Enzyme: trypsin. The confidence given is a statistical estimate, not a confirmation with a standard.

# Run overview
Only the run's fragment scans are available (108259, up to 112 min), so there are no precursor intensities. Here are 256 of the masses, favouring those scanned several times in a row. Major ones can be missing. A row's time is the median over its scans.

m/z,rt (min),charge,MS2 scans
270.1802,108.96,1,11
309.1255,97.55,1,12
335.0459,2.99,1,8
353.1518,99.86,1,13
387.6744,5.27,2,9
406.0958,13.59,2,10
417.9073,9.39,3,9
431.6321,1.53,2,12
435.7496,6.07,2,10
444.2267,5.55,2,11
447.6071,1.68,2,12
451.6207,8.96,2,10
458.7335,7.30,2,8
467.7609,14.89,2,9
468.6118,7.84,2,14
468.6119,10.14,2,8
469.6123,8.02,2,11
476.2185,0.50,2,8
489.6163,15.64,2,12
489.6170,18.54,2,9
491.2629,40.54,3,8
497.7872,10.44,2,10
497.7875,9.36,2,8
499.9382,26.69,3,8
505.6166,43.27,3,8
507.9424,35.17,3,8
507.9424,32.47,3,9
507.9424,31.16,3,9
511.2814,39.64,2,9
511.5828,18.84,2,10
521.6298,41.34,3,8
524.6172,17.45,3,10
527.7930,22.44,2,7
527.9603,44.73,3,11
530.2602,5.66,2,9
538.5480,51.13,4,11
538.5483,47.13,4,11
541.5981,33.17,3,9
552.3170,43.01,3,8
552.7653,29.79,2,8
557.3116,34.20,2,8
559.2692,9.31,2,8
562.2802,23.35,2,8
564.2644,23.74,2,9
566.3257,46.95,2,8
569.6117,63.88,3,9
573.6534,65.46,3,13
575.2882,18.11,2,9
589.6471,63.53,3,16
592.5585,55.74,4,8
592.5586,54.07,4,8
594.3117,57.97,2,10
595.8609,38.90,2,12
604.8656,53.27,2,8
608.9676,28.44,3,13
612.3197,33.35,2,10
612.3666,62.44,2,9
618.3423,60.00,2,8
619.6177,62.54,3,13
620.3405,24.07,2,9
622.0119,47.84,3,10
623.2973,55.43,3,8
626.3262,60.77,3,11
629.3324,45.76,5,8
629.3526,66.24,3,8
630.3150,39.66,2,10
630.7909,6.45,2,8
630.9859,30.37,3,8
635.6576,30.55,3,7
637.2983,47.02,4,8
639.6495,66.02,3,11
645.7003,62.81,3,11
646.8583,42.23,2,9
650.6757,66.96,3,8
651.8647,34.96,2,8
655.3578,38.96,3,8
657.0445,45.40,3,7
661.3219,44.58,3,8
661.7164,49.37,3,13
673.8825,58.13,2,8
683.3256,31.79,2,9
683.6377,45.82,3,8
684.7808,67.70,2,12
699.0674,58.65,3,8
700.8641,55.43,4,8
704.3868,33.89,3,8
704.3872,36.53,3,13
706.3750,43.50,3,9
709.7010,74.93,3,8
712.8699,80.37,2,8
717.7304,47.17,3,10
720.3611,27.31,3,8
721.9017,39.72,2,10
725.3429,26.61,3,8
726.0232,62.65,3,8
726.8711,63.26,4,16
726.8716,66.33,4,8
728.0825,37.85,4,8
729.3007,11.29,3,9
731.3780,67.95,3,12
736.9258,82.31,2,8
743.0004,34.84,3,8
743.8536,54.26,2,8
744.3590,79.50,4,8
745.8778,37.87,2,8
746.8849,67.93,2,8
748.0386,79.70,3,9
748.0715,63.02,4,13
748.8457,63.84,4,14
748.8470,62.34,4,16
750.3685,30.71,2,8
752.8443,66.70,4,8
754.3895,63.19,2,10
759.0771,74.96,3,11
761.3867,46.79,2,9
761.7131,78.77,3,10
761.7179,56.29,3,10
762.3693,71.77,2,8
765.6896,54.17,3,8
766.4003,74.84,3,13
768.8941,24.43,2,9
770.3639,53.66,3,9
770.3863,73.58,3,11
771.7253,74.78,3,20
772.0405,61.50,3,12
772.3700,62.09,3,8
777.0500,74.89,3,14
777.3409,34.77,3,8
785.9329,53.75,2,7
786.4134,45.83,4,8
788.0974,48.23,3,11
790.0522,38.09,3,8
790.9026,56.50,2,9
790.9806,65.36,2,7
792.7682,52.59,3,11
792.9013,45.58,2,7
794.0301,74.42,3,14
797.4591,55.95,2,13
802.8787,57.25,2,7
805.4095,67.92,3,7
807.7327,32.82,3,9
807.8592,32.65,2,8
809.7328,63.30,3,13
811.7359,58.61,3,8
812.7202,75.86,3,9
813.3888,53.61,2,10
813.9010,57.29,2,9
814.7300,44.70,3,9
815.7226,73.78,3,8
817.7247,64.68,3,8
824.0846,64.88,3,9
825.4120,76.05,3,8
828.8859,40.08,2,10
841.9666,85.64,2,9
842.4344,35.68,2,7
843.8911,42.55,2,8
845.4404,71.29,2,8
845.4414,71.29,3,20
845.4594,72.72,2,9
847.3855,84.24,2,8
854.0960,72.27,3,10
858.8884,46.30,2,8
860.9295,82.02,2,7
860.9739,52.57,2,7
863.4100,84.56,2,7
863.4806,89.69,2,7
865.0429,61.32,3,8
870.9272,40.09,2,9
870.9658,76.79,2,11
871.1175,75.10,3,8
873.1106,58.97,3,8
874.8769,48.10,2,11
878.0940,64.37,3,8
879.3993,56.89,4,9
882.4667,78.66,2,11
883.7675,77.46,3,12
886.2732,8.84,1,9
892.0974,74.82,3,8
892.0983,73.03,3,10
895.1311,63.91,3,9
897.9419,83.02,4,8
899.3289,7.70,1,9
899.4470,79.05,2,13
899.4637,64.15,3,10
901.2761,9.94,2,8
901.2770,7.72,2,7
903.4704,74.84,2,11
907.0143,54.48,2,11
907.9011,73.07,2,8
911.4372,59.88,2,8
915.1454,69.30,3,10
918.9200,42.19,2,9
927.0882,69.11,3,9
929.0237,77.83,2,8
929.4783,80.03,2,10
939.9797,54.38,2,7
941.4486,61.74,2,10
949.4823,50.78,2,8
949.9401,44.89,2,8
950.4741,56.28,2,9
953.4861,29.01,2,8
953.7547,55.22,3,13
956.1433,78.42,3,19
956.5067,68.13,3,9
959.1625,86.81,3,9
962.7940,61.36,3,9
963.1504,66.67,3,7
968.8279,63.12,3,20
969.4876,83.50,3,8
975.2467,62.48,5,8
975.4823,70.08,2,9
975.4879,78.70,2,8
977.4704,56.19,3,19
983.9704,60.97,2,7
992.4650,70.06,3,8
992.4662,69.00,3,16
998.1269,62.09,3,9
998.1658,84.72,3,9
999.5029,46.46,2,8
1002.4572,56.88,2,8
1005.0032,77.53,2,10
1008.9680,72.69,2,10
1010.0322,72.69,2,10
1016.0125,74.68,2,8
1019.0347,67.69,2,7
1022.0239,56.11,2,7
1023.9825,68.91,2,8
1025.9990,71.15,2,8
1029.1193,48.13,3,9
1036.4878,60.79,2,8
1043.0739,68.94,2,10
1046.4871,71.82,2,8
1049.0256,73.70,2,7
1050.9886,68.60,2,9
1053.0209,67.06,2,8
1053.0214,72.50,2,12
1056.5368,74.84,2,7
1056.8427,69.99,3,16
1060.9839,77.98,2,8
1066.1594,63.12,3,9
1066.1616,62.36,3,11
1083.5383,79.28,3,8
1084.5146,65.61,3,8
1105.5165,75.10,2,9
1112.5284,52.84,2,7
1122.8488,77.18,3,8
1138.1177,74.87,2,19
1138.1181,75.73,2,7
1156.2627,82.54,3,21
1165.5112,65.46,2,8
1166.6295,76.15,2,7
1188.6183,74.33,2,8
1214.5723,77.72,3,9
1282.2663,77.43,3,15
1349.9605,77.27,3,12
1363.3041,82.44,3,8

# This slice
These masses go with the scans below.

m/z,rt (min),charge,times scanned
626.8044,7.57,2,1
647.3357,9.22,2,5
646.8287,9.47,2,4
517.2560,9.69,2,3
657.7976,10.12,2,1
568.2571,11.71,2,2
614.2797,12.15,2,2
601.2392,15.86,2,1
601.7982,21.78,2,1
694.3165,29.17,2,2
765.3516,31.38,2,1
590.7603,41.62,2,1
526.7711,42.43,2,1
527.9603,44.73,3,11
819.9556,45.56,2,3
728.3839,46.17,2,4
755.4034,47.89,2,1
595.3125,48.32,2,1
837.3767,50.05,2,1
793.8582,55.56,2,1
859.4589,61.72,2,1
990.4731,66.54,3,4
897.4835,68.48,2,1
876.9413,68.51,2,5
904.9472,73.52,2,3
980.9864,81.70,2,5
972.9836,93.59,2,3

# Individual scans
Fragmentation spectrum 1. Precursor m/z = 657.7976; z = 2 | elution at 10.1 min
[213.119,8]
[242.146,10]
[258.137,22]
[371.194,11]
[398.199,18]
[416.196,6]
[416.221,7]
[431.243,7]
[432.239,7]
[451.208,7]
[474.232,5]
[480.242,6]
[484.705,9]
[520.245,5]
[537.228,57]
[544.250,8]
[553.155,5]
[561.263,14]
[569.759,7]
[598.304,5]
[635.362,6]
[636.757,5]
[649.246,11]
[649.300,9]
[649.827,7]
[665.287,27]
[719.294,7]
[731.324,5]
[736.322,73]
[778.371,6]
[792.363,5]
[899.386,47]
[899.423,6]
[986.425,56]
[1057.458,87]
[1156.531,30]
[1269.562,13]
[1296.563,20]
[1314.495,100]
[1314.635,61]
Assignments: 398.199 b5-H2O+; 416.221 b5+; 484.705 y8-H2O++; 537.228 y4+; 561.263 b6-H2O+; 569.759 y10-H2O++; 649.300 precursor-NH3++; 665.287 y5+; 719.294 y6-NH3+; 736.322 y6+; 778.371 b8+; 899.386 y7+; 986.425 y8+; 1057.458 y9+; 1156.531 y10+
Match: SAVASYAQEC(+57.02)TK
Confidence: 0.99

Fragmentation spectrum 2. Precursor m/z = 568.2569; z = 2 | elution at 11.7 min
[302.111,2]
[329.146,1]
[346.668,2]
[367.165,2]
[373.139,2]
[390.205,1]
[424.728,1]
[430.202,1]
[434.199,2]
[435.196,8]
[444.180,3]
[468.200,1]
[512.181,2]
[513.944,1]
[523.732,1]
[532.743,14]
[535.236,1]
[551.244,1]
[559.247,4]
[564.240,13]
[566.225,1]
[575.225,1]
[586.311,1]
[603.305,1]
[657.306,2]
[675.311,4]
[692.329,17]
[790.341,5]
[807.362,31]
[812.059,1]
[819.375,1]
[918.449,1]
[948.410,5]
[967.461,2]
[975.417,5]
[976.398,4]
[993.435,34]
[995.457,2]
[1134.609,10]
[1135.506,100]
Assignments: 302.111 int. WD; 346.668 y5++; 430.202 int. WDK; 435.196 y3+; 444.180 b4+; 523.732 y8-H2O++; 532.743 y8++; 559.247 precursor-H2O++; 564.240 y4+; 675.311 y5-NH3+; 692.329 y5+; 790.341 y6-NH3+; 807.362 y6+; 975.417 y7-H2O+; 976.398 y7-NH3+; 993.435 y7+; 1135.506 precursor+
Match: AAWDKEMER
Confidence: 0.99

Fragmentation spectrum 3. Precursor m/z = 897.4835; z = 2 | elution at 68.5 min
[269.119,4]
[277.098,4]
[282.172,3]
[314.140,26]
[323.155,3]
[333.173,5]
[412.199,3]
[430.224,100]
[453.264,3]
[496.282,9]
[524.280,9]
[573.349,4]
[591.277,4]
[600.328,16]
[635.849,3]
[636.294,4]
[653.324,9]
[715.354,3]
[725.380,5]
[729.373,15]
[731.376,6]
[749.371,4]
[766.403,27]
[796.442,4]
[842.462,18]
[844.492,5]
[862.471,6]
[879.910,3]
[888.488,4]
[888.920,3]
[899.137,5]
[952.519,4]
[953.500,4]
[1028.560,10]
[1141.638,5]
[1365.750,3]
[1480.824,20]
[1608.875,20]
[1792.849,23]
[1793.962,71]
Assignments: 314.140 b3+; 333.173 y3+; 430.224 y4+; 496.282 a5+; 524.280 b5+; 600.328 y6+; 635.849 y12++; 636.294 b6-NH3+; 653.324 b6+; 729.373 y7+; 749.371 b7-NH3+; 766.403 b7+; 796.442 y15-NH3++; 842.462 y8+; 888.488 precursor-H2O++; 952.519 b9+; 1028.560 y10+; 1141.638 y11+; 1365.750 y13-H2O+; 1480.824 y14+; 1608.875 y15+; 1793.962 precursor+
Match: ANQPIELSVLEGIPADK
Confidence: 0.99

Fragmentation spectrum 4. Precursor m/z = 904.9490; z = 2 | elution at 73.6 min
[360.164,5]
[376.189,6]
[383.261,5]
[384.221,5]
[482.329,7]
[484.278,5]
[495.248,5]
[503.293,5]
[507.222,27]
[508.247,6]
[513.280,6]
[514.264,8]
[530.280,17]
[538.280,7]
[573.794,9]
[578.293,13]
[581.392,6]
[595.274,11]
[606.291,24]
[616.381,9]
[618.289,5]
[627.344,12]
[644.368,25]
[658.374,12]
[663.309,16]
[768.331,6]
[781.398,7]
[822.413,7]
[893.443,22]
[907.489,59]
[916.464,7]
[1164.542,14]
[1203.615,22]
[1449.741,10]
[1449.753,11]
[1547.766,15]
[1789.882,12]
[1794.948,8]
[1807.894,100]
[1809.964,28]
Assignments: 360.164 b3+; 507.222 b4+; 508.247 y4+; 573.794 y11++; 578.293 a5+; 595.274 y5+; 606.291 b5+; 663.309 b6+; 781.398 y15-NH3++; 822.413 y7+; 893.443 y8+; 916.464 b9+; 1203.615 y12+; 1449.753 y14+
Match: VMEFVGPGVANLSADFR
Confidence: 0.99

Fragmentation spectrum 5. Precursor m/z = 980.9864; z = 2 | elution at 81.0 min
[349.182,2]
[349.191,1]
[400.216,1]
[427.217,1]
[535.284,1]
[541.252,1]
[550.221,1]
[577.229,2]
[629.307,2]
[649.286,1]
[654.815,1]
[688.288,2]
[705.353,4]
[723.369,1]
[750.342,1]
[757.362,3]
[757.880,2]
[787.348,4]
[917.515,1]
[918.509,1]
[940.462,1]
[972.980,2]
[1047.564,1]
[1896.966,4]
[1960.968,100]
Assignments: 349.191 y3+; 427.217 b4+; 541.252 b5+; 688.288 b6+; 705.353 y6+; 787.348 b7+; 917.515 y8+; 1960.968 precursor+
Match: PISENM(+15.99)VQEIVQEVMAK
Confidence: 0.90

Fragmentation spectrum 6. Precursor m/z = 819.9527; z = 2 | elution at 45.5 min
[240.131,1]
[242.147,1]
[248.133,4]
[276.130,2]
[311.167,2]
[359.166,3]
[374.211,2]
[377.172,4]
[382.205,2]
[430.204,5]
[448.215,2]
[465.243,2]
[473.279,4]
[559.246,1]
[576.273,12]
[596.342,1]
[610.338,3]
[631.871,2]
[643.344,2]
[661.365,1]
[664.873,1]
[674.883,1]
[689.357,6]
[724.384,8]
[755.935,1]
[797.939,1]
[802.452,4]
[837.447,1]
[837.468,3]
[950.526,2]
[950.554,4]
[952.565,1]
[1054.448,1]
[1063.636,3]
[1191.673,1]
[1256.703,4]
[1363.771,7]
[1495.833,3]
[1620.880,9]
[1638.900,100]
Assignments: 248.133 a2+; 276.130 b2+; 359.166 b3-H2O+; 374.211 y3+; 377.172 b3+; 430.204 b4-H2O+; 448.215 b4+; 473.279 y4+; 559.246 b5-NH3+; 576.273 b5+; 596.342 y10++; 610.338 y5+; 631.871 y11++; 661.365 a6+; 689.357 b6+; 724.384 y6+; 755.935 y13++; 802.452 b7+; 837.468 y7+; 950.554 y8+; 1063.636 y9+; 1191.673 y10+; 1363.771 y12+; 1638.900 precursor+
Match: (+57.02)-AFTAQIIINHVQAR
Confidence: 0.90

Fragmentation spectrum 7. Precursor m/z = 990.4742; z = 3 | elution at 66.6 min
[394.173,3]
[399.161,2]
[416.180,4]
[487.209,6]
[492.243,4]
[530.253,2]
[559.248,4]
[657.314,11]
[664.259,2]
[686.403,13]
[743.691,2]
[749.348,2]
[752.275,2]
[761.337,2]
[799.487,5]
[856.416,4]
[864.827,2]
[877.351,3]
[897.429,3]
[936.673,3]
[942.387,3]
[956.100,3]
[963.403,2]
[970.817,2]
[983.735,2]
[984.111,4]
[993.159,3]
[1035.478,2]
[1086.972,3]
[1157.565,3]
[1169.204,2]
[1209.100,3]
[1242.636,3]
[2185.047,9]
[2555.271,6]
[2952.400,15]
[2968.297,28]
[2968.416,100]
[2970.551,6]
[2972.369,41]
Assignments: 416.180 b5+; 487.209 b6+; 657.314 b8+; 686.403 y6+; 799.487 y7+; 856.416 b10+; 2185.047 y19+
Match: GTDAAAAVQASYDDDKTDEFVLPTVIEK
Confidence: 0.90

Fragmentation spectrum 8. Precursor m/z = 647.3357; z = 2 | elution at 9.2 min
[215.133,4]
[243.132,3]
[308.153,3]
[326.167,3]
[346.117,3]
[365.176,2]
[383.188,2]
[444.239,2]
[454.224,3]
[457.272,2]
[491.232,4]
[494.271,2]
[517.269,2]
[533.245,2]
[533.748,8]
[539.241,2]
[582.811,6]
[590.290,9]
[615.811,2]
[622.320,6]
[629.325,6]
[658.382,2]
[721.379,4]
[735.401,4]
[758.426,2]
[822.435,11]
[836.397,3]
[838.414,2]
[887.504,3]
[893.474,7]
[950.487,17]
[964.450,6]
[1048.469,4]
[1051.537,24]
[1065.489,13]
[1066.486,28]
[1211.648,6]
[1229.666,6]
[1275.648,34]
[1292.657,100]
Assignments: 457.272 b4+; 491.232 y4+; 533.245 y9++; 533.748 y9++ 13C; 964.450 y8+; 1048.469 y9-NH3+; 1065.489 y9+; 1066.486 y9+ 13C
Match: IITEDTKNAMR at M+2
Confidence: 0.75
Lower-ranked matches: other (prob. 0.25)

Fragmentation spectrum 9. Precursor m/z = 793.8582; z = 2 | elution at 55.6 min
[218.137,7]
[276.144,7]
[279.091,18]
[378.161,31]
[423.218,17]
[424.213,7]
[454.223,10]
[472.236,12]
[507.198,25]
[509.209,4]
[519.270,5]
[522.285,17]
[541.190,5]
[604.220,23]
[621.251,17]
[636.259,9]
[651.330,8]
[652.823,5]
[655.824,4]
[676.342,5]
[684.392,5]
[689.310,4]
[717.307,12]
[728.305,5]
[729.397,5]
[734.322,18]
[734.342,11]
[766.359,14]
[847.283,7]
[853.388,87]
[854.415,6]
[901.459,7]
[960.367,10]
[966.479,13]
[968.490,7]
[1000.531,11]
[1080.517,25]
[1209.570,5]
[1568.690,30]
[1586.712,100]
Assignments: 279.091 b2+; 378.161 b3+; 423.218 y3+; 507.198 b4+; 522.285 y4+; 604.220 b5-NH3+; 621.251 b5+; 651.330 y5+; 717.307 b6-NH3+; 734.342 b6+; 766.359 y6+; 853.388 y7+; 966.479 y8+; 1080.517 y9+; 1209.570 y10+; 1586.712 precursor+
Match: YDVENISDEVFEK
Confidence: 0.99

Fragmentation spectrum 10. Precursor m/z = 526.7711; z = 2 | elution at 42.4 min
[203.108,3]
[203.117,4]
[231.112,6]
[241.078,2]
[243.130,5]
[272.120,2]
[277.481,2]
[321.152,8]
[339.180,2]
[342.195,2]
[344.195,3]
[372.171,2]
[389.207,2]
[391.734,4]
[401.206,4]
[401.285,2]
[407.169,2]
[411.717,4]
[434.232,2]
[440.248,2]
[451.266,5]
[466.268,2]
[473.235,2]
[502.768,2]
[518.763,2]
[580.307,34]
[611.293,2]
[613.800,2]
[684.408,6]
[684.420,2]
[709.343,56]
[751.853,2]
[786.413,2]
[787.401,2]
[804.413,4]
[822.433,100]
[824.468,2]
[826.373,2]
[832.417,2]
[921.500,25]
Assignments: 203.117 a2+; 231.112 b2+; 243.130 int. LE; 321.152 y2-NH3+; 344.195 b3+; 372.171 int. LEE; 411.717 y6++; 434.232 y3-NH3+; 451.266 y3+; 473.235 b4+; 580.307 y4+; 709.343 y5+; 804.413 y6-H2O+; 822.433 y6+; 921.500 y7+
Match: MVLEEIYR
Confidence: 0.99

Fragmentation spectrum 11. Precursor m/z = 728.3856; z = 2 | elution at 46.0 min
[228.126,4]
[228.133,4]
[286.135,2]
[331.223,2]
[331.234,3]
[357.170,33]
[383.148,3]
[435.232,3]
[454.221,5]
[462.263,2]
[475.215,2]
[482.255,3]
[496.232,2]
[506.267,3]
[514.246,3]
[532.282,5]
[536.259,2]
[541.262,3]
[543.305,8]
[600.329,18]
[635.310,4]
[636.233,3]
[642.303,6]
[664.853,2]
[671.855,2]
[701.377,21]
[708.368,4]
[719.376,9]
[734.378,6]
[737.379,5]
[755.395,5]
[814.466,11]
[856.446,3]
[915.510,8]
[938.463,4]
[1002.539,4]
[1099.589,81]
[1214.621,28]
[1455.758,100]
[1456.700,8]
Assignments: 286.135 int. GID; 331.234 y3+; 357.170 b4+; 454.221 b5+; 541.262 b6+; 543.305 y5+; 600.329 y6+; 642.303 b7+; 701.377 y7+; 719.376 precursor-H2O++; 737.379 b8-H2O+; 755.395 b8+; 814.466 y8+; 856.446 b9+; 915.510 y9+; 1002.539 y10+; 1099.589 y11+; 1214.621 y12+; 1455.758 precursor+
Match: AGIDPSTLTGPDAIK
Confidence: 0.99
Further peaks fit a co-eluting peptide: INEYGFVEAPYR (2+, m/z 729.35): 228.133 b2+; 435.232 y3+; 506.267 y4+; 635.310 y5+; 734.378 y6+; 938.463 y8+

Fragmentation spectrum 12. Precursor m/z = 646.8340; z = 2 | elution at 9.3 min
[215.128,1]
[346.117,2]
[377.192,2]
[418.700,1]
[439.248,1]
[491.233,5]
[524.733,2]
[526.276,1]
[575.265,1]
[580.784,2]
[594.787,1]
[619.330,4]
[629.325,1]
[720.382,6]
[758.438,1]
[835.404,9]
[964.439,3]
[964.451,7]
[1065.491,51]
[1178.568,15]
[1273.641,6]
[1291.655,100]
Assignments: 377.192 y3+; 439.248 b4-H2O+; 491.233 y4+; 524.733 y9-NH3++; 580.784 y10-H2O++; 619.330 y5+; 720.382 y6+; 835.404 y7+; 964.451 y8+; 1065.491 y9+; 1178.568 y10+; 1291.655 precursor+
Match: IITEDTKNAMR at M+1
Confidence: 0.99

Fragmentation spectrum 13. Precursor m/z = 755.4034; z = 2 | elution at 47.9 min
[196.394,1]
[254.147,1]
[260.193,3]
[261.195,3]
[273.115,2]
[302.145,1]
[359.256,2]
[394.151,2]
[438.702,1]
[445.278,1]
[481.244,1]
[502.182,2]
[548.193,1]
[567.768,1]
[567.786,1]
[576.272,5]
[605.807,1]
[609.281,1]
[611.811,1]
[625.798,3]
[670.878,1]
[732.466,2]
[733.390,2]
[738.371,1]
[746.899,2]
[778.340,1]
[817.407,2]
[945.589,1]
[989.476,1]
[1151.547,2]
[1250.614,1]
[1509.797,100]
Assignments: 260.193 y2+; 273.115 b3+; 548.193 b5-NH3+; 567.768 b10-NH3++; 576.272 b10++; 625.798 b11++; 732.466 y6+; 746.899 precursor-NH3++; 778.340 b7+; 945.589 y8+; 1151.547 b10+; 1250.614 b11+; 1509.797 precursor+
Match: GNTYEGRPIYVLK
Confidence: 0.75
Lower-ranked matches: other (prob. 0.25)

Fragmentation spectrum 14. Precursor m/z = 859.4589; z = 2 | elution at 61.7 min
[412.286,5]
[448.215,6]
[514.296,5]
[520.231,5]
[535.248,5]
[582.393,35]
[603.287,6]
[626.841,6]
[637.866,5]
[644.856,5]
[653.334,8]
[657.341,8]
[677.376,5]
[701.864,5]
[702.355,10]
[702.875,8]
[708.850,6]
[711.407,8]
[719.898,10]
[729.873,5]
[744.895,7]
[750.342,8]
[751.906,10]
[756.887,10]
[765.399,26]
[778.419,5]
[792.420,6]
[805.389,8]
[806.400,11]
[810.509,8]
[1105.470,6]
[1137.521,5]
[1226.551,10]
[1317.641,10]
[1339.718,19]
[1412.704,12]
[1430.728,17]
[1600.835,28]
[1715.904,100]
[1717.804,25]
Assignments: 412.286 b4+; 448.215 y4+; 535.248 y5+; 582.393 b6+; 626.841 b13-H2O++; 750.342 y7+; 756.887 b15-NH3++; 765.399 b15++; 792.420 b16-NH3++; 810.509 b8+; 1412.704 b14-H2O+; 1430.728 b14+; 1600.835 b16+
Match: GKIIGIDLGTTNSC(+57.02)VAV
Confidence: 0.99

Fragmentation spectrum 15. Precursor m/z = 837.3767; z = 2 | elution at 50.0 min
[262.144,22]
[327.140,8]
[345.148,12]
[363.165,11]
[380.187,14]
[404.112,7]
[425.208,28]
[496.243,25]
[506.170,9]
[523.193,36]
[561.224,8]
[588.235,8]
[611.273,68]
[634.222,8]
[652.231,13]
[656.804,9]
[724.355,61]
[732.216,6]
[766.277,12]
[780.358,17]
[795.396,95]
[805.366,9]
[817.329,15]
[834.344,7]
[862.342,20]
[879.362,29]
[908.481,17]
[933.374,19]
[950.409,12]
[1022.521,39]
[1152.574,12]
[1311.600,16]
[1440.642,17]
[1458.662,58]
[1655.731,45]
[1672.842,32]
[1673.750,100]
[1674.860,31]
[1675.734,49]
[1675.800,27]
Assignments: 345.148 b3-H2O+; 363.165 b3+; 425.208 y3+; 496.243 y4+; 506.170 b4-NH3+; 523.193 b4+; 611.273 y5+; 634.222 b5-H2O+; 652.231 b5+; 724.355 y6+; 766.277 b6+; 780.358 y13++; 795.396 y7+; 862.342 b7-NH3+; 879.362 b7+; 908.481 y8+; 933.374 b8-NH3+; 950.409 b8+; 1022.521 y9+; 1311.600 y11+; 1440.642 y12-H2O+; 1458.662 y12+; 1673.750 precursor+
Match: NTFC(+57.02)ENLALDAYSR
Confidence: 0.99

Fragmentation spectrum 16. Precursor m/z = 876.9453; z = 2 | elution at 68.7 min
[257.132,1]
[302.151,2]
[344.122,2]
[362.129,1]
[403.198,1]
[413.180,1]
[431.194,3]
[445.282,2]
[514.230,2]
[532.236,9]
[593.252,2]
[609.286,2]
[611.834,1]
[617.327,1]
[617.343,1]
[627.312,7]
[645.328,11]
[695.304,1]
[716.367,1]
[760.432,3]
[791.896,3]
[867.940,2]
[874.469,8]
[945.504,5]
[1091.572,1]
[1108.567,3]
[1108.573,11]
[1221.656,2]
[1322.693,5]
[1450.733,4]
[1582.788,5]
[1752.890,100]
Assignments: 302.151 b3+; 403.198 a4+; 413.180 b4-H2O+; 431.194 b4+; 445.282 y4+; 514.230 b5-H2O+; 532.236 b5+; 617.327 a6+; 627.312 b6-H2O+; 645.328 b6+; 760.432 y7+; 791.896 y14++; 867.940 precursor-H2O++; 874.469 y8+; 945.504 y9+; 1108.573 y10+; 1221.656 y11+; 1322.693 y12+; 1582.788 y14+; 1752.890 precursor+
Match: GIMETIYANISDAAKR
Confidence: 0.99

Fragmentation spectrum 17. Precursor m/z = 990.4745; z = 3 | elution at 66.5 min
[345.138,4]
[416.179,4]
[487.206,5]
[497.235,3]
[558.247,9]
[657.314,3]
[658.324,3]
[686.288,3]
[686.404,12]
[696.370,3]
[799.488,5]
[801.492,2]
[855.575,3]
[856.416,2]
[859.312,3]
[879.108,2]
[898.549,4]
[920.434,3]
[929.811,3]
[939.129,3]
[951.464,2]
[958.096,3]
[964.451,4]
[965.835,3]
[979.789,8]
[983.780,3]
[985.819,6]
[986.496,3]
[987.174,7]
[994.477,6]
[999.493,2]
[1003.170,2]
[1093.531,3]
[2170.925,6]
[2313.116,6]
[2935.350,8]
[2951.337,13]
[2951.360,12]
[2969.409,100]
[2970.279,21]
Same precursor as scan 7 and at about the same time. Shared peaks include scan 7's b5+, b6+, b8+, b10+, y6+ and y7+.
Assignments: 345.138 b4+; 416.179 b5+; 487.206 b6+; 558.247 b7+; 657.314 b8+; 686.404 y6+; 799.488 y7+; 856.416 b10+; 898.549 y8+; 2170.925 b21+; 2313.116 y20+; 2969.409 precursor+
Match: GTDAAAAVQASYDDDKTDEFVLPTVIEK
Confidence: 0.90

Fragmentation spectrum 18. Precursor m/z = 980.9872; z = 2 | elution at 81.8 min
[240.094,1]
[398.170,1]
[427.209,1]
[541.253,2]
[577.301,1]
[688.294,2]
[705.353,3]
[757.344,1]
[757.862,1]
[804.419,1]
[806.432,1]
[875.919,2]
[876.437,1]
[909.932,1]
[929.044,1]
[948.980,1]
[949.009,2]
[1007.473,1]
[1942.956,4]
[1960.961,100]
Same precursor as scan 5. Shared peaks include scan 5's b4+, b5+, b6+ and y6+.
Assignments: 427.209 b4+; 541.253 b5+; 577.301 y5+; 688.294 b6+; 705.353 y6+; 804.419 y7+; 875.919 y15++; 948.980 precursor-CH4SO++; 1960.961 precursor+
Match: PISENM(+15.99)VQEIVQEVMAK
Confidence: 0.90

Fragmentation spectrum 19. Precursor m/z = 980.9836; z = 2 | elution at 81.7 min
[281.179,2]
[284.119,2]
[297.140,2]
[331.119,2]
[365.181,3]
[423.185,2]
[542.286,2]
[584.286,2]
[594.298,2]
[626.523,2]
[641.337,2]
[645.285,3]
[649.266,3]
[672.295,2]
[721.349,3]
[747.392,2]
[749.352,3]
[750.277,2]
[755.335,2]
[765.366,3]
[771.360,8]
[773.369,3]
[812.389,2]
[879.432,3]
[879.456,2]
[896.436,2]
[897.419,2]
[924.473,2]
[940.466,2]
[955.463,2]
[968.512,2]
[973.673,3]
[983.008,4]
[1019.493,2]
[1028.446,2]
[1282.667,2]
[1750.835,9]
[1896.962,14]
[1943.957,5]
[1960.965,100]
Assignments: 365.181 y3+; 672.295 b6+; 721.349 y6+; 771.360 b7+; 1028.446 b9+; 1750.835 y15+
Match: PISENMVQEIVQEVM(+15.99)AK
Confidence: 0.90

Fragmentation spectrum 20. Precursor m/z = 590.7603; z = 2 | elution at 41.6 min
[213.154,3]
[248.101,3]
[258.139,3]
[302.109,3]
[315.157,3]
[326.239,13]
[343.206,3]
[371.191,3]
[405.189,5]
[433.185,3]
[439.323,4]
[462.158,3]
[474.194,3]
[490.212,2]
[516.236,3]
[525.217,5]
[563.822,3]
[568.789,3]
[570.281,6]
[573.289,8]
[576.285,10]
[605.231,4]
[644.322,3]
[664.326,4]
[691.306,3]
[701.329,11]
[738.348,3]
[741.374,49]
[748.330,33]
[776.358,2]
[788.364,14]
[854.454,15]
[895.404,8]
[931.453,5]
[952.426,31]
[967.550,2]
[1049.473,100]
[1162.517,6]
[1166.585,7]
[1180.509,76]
Assignments: 433.185 b4+; 474.194 int. PGFGD; 490.212 b5+; 516.236 y9-H2O++; 576.285 y4+; 605.231 b6+; 691.306 y5+; 748.330 y6+; 895.404 y7+; 952.426 y8+; 1049.473 y9+; 1180.509 precursor+
Match: MPGFGDTNWR
Confidence: 0.99

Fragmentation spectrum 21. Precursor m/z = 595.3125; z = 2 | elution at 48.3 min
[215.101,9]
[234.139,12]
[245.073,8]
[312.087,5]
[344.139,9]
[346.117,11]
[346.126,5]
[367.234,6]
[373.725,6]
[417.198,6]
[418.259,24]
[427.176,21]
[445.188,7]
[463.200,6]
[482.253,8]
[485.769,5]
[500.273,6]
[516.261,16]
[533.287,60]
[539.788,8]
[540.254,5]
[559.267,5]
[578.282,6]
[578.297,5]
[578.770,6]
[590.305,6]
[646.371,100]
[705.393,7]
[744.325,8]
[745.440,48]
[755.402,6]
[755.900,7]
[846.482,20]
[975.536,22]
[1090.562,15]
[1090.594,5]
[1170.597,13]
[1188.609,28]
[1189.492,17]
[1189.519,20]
Assignments: 215.101 b2+; 234.139 y2+; 245.073 int. DE; 344.139 b3+; 418.259 y4+; 427.176 b4-H2O+; 445.188 b4+; 516.261 y5-NH3+; 533.287 y5+; 646.371 y6+; 745.440 y7+; 846.482 y8+; 975.536 y9+; 1090.562 y10+
Match: VDETVLDALSK
Confidence: 0.99

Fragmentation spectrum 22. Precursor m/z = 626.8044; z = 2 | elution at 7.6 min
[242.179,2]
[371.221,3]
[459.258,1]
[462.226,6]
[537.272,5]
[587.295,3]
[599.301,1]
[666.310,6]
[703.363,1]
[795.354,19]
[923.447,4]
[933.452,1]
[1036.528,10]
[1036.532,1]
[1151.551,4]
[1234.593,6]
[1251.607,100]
Assignments: 462.226 y7++; 537.272 y4+; 587.295 b5+; 666.310 y5+; 795.354 y6+; 923.447 y7+; 1036.532 y8+; 1151.551 y9+
Match: TDLKEEYQAR
Confidence: 0.99

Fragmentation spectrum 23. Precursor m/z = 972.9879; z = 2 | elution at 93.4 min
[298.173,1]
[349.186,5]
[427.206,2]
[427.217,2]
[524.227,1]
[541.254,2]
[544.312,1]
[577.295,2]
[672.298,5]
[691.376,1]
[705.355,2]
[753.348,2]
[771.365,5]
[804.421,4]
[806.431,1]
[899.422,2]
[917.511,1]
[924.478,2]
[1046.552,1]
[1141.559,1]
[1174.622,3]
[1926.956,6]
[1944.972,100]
Against scan 19, this peptide measures about 15.99 Da lighter. The peaks in common include scan 19's b6+ and b7+. Shifted by that mass: that scan's y3+ to 349.186, y6+ to 705.355.
Assignments: 298.173 b3+; 349.186 y3+; 427.217 b4+; 524.227 b5-NH3+; 541.254 b5+; 577.295 y5+; 672.298 b6+; 705.355 y6+; 753.348 b7-H2O+; 771.365 b7+; 804.421 y7+; 899.422 b8+; 917.511 y8+; 924.478 y16++; 1046.552 y9+; 1141.559 b10+; 1174.622 y10+; 1944.972 precursor+
Match: PISENMVQEIVQEVMAK
Confidence: 0.99

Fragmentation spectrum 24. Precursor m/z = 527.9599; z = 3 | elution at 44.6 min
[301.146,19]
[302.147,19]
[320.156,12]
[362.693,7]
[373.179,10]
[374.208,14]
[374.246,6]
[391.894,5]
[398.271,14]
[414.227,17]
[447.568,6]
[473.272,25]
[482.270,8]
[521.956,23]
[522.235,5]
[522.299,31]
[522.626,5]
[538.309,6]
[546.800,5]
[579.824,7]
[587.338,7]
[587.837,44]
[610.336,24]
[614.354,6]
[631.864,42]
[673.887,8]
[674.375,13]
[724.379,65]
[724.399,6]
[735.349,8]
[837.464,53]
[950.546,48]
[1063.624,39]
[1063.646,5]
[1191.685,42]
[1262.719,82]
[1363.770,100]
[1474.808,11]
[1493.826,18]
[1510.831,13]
Against scan 6, this peptide measures about 57.03 Da lighter. Recurring here: scan 6's y5+, y6+, y7+, y8+, y9+, y10+, y11++ and y12+.
Assignments: 301.146 int. TAQ; 302.147 b3-H2O+; 320.156 b3+; 362.693 y6++; 373.179 b4-H2O+; 374.208 y3+; 473.272 y4+; 521.956 precursor-H2O+++; 587.837 y10-NH3++; 610.336 y5+; 631.864 y11++; 724.379 y6+; 837.464 y7+; 950.546 y8+; 1063.624 y9+; 1191.685 y10+; 1262.719 y11+; 1363.770 y12+; 1493.826 y13-NH3+; 1510.831 y13+
Match: AFTAQIIINHVQAR
Confidence: 0.99

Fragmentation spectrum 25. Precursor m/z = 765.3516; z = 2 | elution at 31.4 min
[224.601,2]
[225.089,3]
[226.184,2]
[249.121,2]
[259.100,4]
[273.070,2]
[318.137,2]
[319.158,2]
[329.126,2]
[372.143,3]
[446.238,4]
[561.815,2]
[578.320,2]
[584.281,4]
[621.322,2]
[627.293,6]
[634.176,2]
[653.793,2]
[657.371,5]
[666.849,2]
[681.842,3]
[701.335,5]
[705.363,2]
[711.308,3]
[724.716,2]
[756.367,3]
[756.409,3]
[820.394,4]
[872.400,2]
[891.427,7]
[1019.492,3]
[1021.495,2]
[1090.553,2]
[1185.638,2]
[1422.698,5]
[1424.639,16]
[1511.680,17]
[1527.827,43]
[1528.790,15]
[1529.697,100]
Assignments: 249.121 a2+; 259.100 b2-H2O+; 627.293 y10++; 705.363 y5+; 820.394 y6+; 891.427 y7+; 1019.492 y8+; 1529.697 precursor+
Match: EFSFQADEC(+57.02)LRK
Confidence: 0.90

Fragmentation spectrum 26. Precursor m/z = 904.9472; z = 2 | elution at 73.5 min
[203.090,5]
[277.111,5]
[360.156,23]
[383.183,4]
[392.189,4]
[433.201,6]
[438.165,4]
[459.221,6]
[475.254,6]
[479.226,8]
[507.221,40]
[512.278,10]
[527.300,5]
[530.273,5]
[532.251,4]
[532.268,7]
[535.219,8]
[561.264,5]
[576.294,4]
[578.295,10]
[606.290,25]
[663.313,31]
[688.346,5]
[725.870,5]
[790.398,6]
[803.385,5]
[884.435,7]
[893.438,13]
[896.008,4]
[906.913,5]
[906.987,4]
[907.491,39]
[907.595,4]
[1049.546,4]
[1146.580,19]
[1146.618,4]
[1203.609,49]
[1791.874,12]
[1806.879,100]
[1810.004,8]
Same precursor as scan 4 and at about the same time. Shared peaks include scan 4's b3+, b4+, b5+, b6+, y8+ and y12+.
Assignments: 360.156 b3+; 433.201 int. EFVG; 479.226 a4+; 507.221 b4+; 578.295 a5+; 606.290 b5+; 663.313 b6+; 893.438 y8+; 1146.580 y11+; 1203.609 y12+
Match: VMEFVGPGVANLSADFR
Confidence: 0.90

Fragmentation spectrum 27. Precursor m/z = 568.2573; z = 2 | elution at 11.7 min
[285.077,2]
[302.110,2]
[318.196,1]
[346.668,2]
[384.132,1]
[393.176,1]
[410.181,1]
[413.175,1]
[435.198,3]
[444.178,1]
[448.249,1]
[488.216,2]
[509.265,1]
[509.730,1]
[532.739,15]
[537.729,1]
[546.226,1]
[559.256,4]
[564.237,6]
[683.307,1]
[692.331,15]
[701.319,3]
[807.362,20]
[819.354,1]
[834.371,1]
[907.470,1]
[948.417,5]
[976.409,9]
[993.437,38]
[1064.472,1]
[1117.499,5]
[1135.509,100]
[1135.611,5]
Same precursor as scan 2 and at about the same time. Recurring here: scan 2's b4+, y3+, y4+, y5+, y5++, y6+, y7+ and y8++.
Assignments: 302.110 int. WD; 346.668 y5++; 435.198 y3+; 444.178 b4+; 488.216 y7-H2O++; 532.739 y8++; 546.226 y4-H2O+; 559.256 precursor-H2O++; 564.237 y4+; 683.307 b6-H2O+; 692.331 y5+; 701.319 b6+; 807.362 y6+; 976.409 y7-NH3+; 993.437 y7+; 1064.472 y8+; 1135.509 precursor+
Match: AAWDKEMER
Confidence: 0.99

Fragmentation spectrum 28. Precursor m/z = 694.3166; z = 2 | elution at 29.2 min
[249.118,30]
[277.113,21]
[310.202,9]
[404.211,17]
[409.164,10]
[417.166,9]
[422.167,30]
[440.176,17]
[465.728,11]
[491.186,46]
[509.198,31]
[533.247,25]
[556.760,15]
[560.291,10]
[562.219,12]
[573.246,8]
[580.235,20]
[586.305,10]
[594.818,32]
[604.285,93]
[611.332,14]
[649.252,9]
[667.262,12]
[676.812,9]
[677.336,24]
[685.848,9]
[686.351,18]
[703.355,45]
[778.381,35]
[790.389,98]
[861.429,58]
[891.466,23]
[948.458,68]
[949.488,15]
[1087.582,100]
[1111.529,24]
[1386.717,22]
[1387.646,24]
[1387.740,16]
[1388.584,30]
Assignments: 249.118 a2+; 277.113 b2+; 404.211 y4+; 422.167 b3-H2O+; 440.176 b3+; 465.728 y10-H2O++; 509.198 b4-H2O+; 533.247 y5+; 580.235 b5-H2O+; 604.285 y6+; 667.262 b6-H2O+; 703.355 y7+; 790.389 y8+; 861.429 y9+; 948.458 y10+; 1111.529 y11+
Match: EFYSASVAEDAAK
Confidence: 0.99

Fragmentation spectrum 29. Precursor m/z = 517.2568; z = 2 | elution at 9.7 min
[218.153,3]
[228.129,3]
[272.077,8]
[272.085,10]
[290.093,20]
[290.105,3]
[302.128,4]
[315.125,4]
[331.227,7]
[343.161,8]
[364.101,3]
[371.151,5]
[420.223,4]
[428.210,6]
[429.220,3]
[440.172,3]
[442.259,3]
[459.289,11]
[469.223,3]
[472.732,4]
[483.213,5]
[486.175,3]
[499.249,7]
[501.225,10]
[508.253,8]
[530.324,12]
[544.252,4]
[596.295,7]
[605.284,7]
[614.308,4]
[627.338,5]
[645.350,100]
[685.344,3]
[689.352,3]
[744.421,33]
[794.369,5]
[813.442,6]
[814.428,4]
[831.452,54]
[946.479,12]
Assignments: 272.085 b3-H2O+; 290.093 b3+; 331.227 y3+; 371.151 b4-H2O+; 428.210 int. DAQL; 442.259 y4-NH3+; 459.289 y4+; 486.175 b5-H2O+; 508.253 precursor-H2O++; 530.324 y5+; 627.338 y6-H2O+; 645.350 y6+; 744.421 y7+; 813.442 y8-H2O+; 814.428 y8-NH3+; 831.452 y8+; 946.479 y9+
Match: SDSVDAQLAK
Confidence: 0.99

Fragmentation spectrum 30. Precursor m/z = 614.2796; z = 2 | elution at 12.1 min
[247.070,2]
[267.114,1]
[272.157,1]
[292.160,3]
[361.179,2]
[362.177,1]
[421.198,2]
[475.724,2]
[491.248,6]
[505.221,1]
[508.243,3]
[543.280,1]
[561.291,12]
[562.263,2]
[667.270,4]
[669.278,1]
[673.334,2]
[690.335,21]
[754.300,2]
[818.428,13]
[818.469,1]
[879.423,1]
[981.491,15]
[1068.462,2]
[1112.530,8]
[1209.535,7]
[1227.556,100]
Assignments: 247.070 b2+; 361.179 y3+; 491.248 y8++; 543.280 y5-H2O+; 561.291 y5+; 667.270 b5+; 690.335 y6+; 754.300 b6+; 818.428 y7+; 981.491 y8+; 1112.530 y9+; 1227.556 precursor+
Match: DMYKESIEGR
Confidence: 0.99

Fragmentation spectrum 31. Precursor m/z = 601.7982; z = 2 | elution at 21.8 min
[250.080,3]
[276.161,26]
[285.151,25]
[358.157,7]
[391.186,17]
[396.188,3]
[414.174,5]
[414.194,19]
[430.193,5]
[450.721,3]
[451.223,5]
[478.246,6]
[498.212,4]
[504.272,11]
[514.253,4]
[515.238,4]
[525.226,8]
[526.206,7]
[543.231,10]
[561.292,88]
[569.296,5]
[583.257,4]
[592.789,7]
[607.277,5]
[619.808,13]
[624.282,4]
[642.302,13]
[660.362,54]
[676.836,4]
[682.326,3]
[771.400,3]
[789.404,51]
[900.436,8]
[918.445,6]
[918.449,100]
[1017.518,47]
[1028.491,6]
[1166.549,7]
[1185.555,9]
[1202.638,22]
Assignments: 276.161 y2+; 285.151 b3+; 358.157 int. VEE; 391.186 y3+; 396.188 b4-H2O+; 414.194 b4+; 450.721 y8-H2O++; 504.272 y4+; 515.238 a5+; 525.226 b5-H2O+; 526.206 b5-NH3+; 543.231 b5+; 561.292 y5+; 592.789 precursor-H2O++; 624.282 b6-H2O+; 642.302 b6+; 660.362 y6+; 771.400 y7-H2O+; 789.404 y7+; 900.436 y8-H2O+; 918.449 y8+; 1017.518 y9+; 1028.491 b10+
Match: NAVEEVGIDTR
Confidence: 0.99

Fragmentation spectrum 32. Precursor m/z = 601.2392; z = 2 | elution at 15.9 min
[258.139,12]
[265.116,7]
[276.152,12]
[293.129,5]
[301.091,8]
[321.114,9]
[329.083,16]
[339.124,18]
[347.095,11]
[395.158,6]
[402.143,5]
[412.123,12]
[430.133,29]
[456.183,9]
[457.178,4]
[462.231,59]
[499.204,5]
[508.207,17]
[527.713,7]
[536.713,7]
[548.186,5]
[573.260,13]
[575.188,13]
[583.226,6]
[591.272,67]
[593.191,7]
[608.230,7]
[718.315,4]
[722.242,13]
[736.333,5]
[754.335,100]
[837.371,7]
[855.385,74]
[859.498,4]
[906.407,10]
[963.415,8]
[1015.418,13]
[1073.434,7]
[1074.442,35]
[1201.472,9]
Assignments: 258.139 y2-H2O+; 265.116 int. TY; 276.152 y2+; 329.083 b3-H2O+; 347.095 b3+; 430.133 b4-H2O+; 462.231 y3+; 499.204 y7-H2O++; 508.207 y7++; 527.713 y8-H2O++; 536.713 y8++; 573.260 y4-H2O+; 591.272 y4+; 593.191 b5-H2O+; 608.230 int. YEWE; 722.242 b6-H2O+; 736.333 y5-H2O+; 754.335 y5+; 837.371 y6-H2O+; 855.385 y6+; 1015.418 y7+; 1201.472 precursor+
Match: EGC(+57.02)TYEWEK
Confidence: 0.99

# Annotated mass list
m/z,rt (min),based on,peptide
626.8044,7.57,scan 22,TDLKEEYQAR
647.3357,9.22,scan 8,IITEDTKNAMR at M+2 (uncertain)
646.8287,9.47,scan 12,IITEDTKNAMR at M+1
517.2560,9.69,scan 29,SDSVDAQLAK
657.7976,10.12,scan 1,SAVASYAQEC(+57.02)TK
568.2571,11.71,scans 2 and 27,AAWDKEMER
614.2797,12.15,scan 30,DMYKESIEGR
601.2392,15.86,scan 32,EGC(+57.02)TYEWEK
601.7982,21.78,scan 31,NAVEEVGIDTR
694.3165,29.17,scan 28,EFYSASVAEDAAK
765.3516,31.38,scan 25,EFSFQADEC(+57.02)LRK
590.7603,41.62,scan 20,MPGFGDTNWR
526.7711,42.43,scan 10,MVLEEIYR
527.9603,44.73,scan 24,AFTAQIIINHVQAR
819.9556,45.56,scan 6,(+57.02)-AFTAQIIINHVQAR
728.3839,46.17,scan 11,AGIDPSTLTGPDAIK
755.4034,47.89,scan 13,GNTYEGRPIYVLK (uncertain)
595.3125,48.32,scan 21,VDETVLDALSK
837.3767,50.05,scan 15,NTFC(+57.02)ENLALDAYSR
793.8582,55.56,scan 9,YDVENISDEVFEK
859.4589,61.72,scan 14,GKIIGIDLGTTNSC(+57.02)VAV
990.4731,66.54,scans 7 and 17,GTDAAAAVQASYDDDKTDEFVLPTVIEK
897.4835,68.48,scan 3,ANQPIELSVLEGIPADK
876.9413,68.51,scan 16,GIMETIYANISDAAKR
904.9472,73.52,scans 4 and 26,VMEFVGPGVANLSADFR
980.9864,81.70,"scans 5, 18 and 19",PISENM(+15.99)VQEIVQEVMAK
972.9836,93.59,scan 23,PISENMVQEIVQEVMAK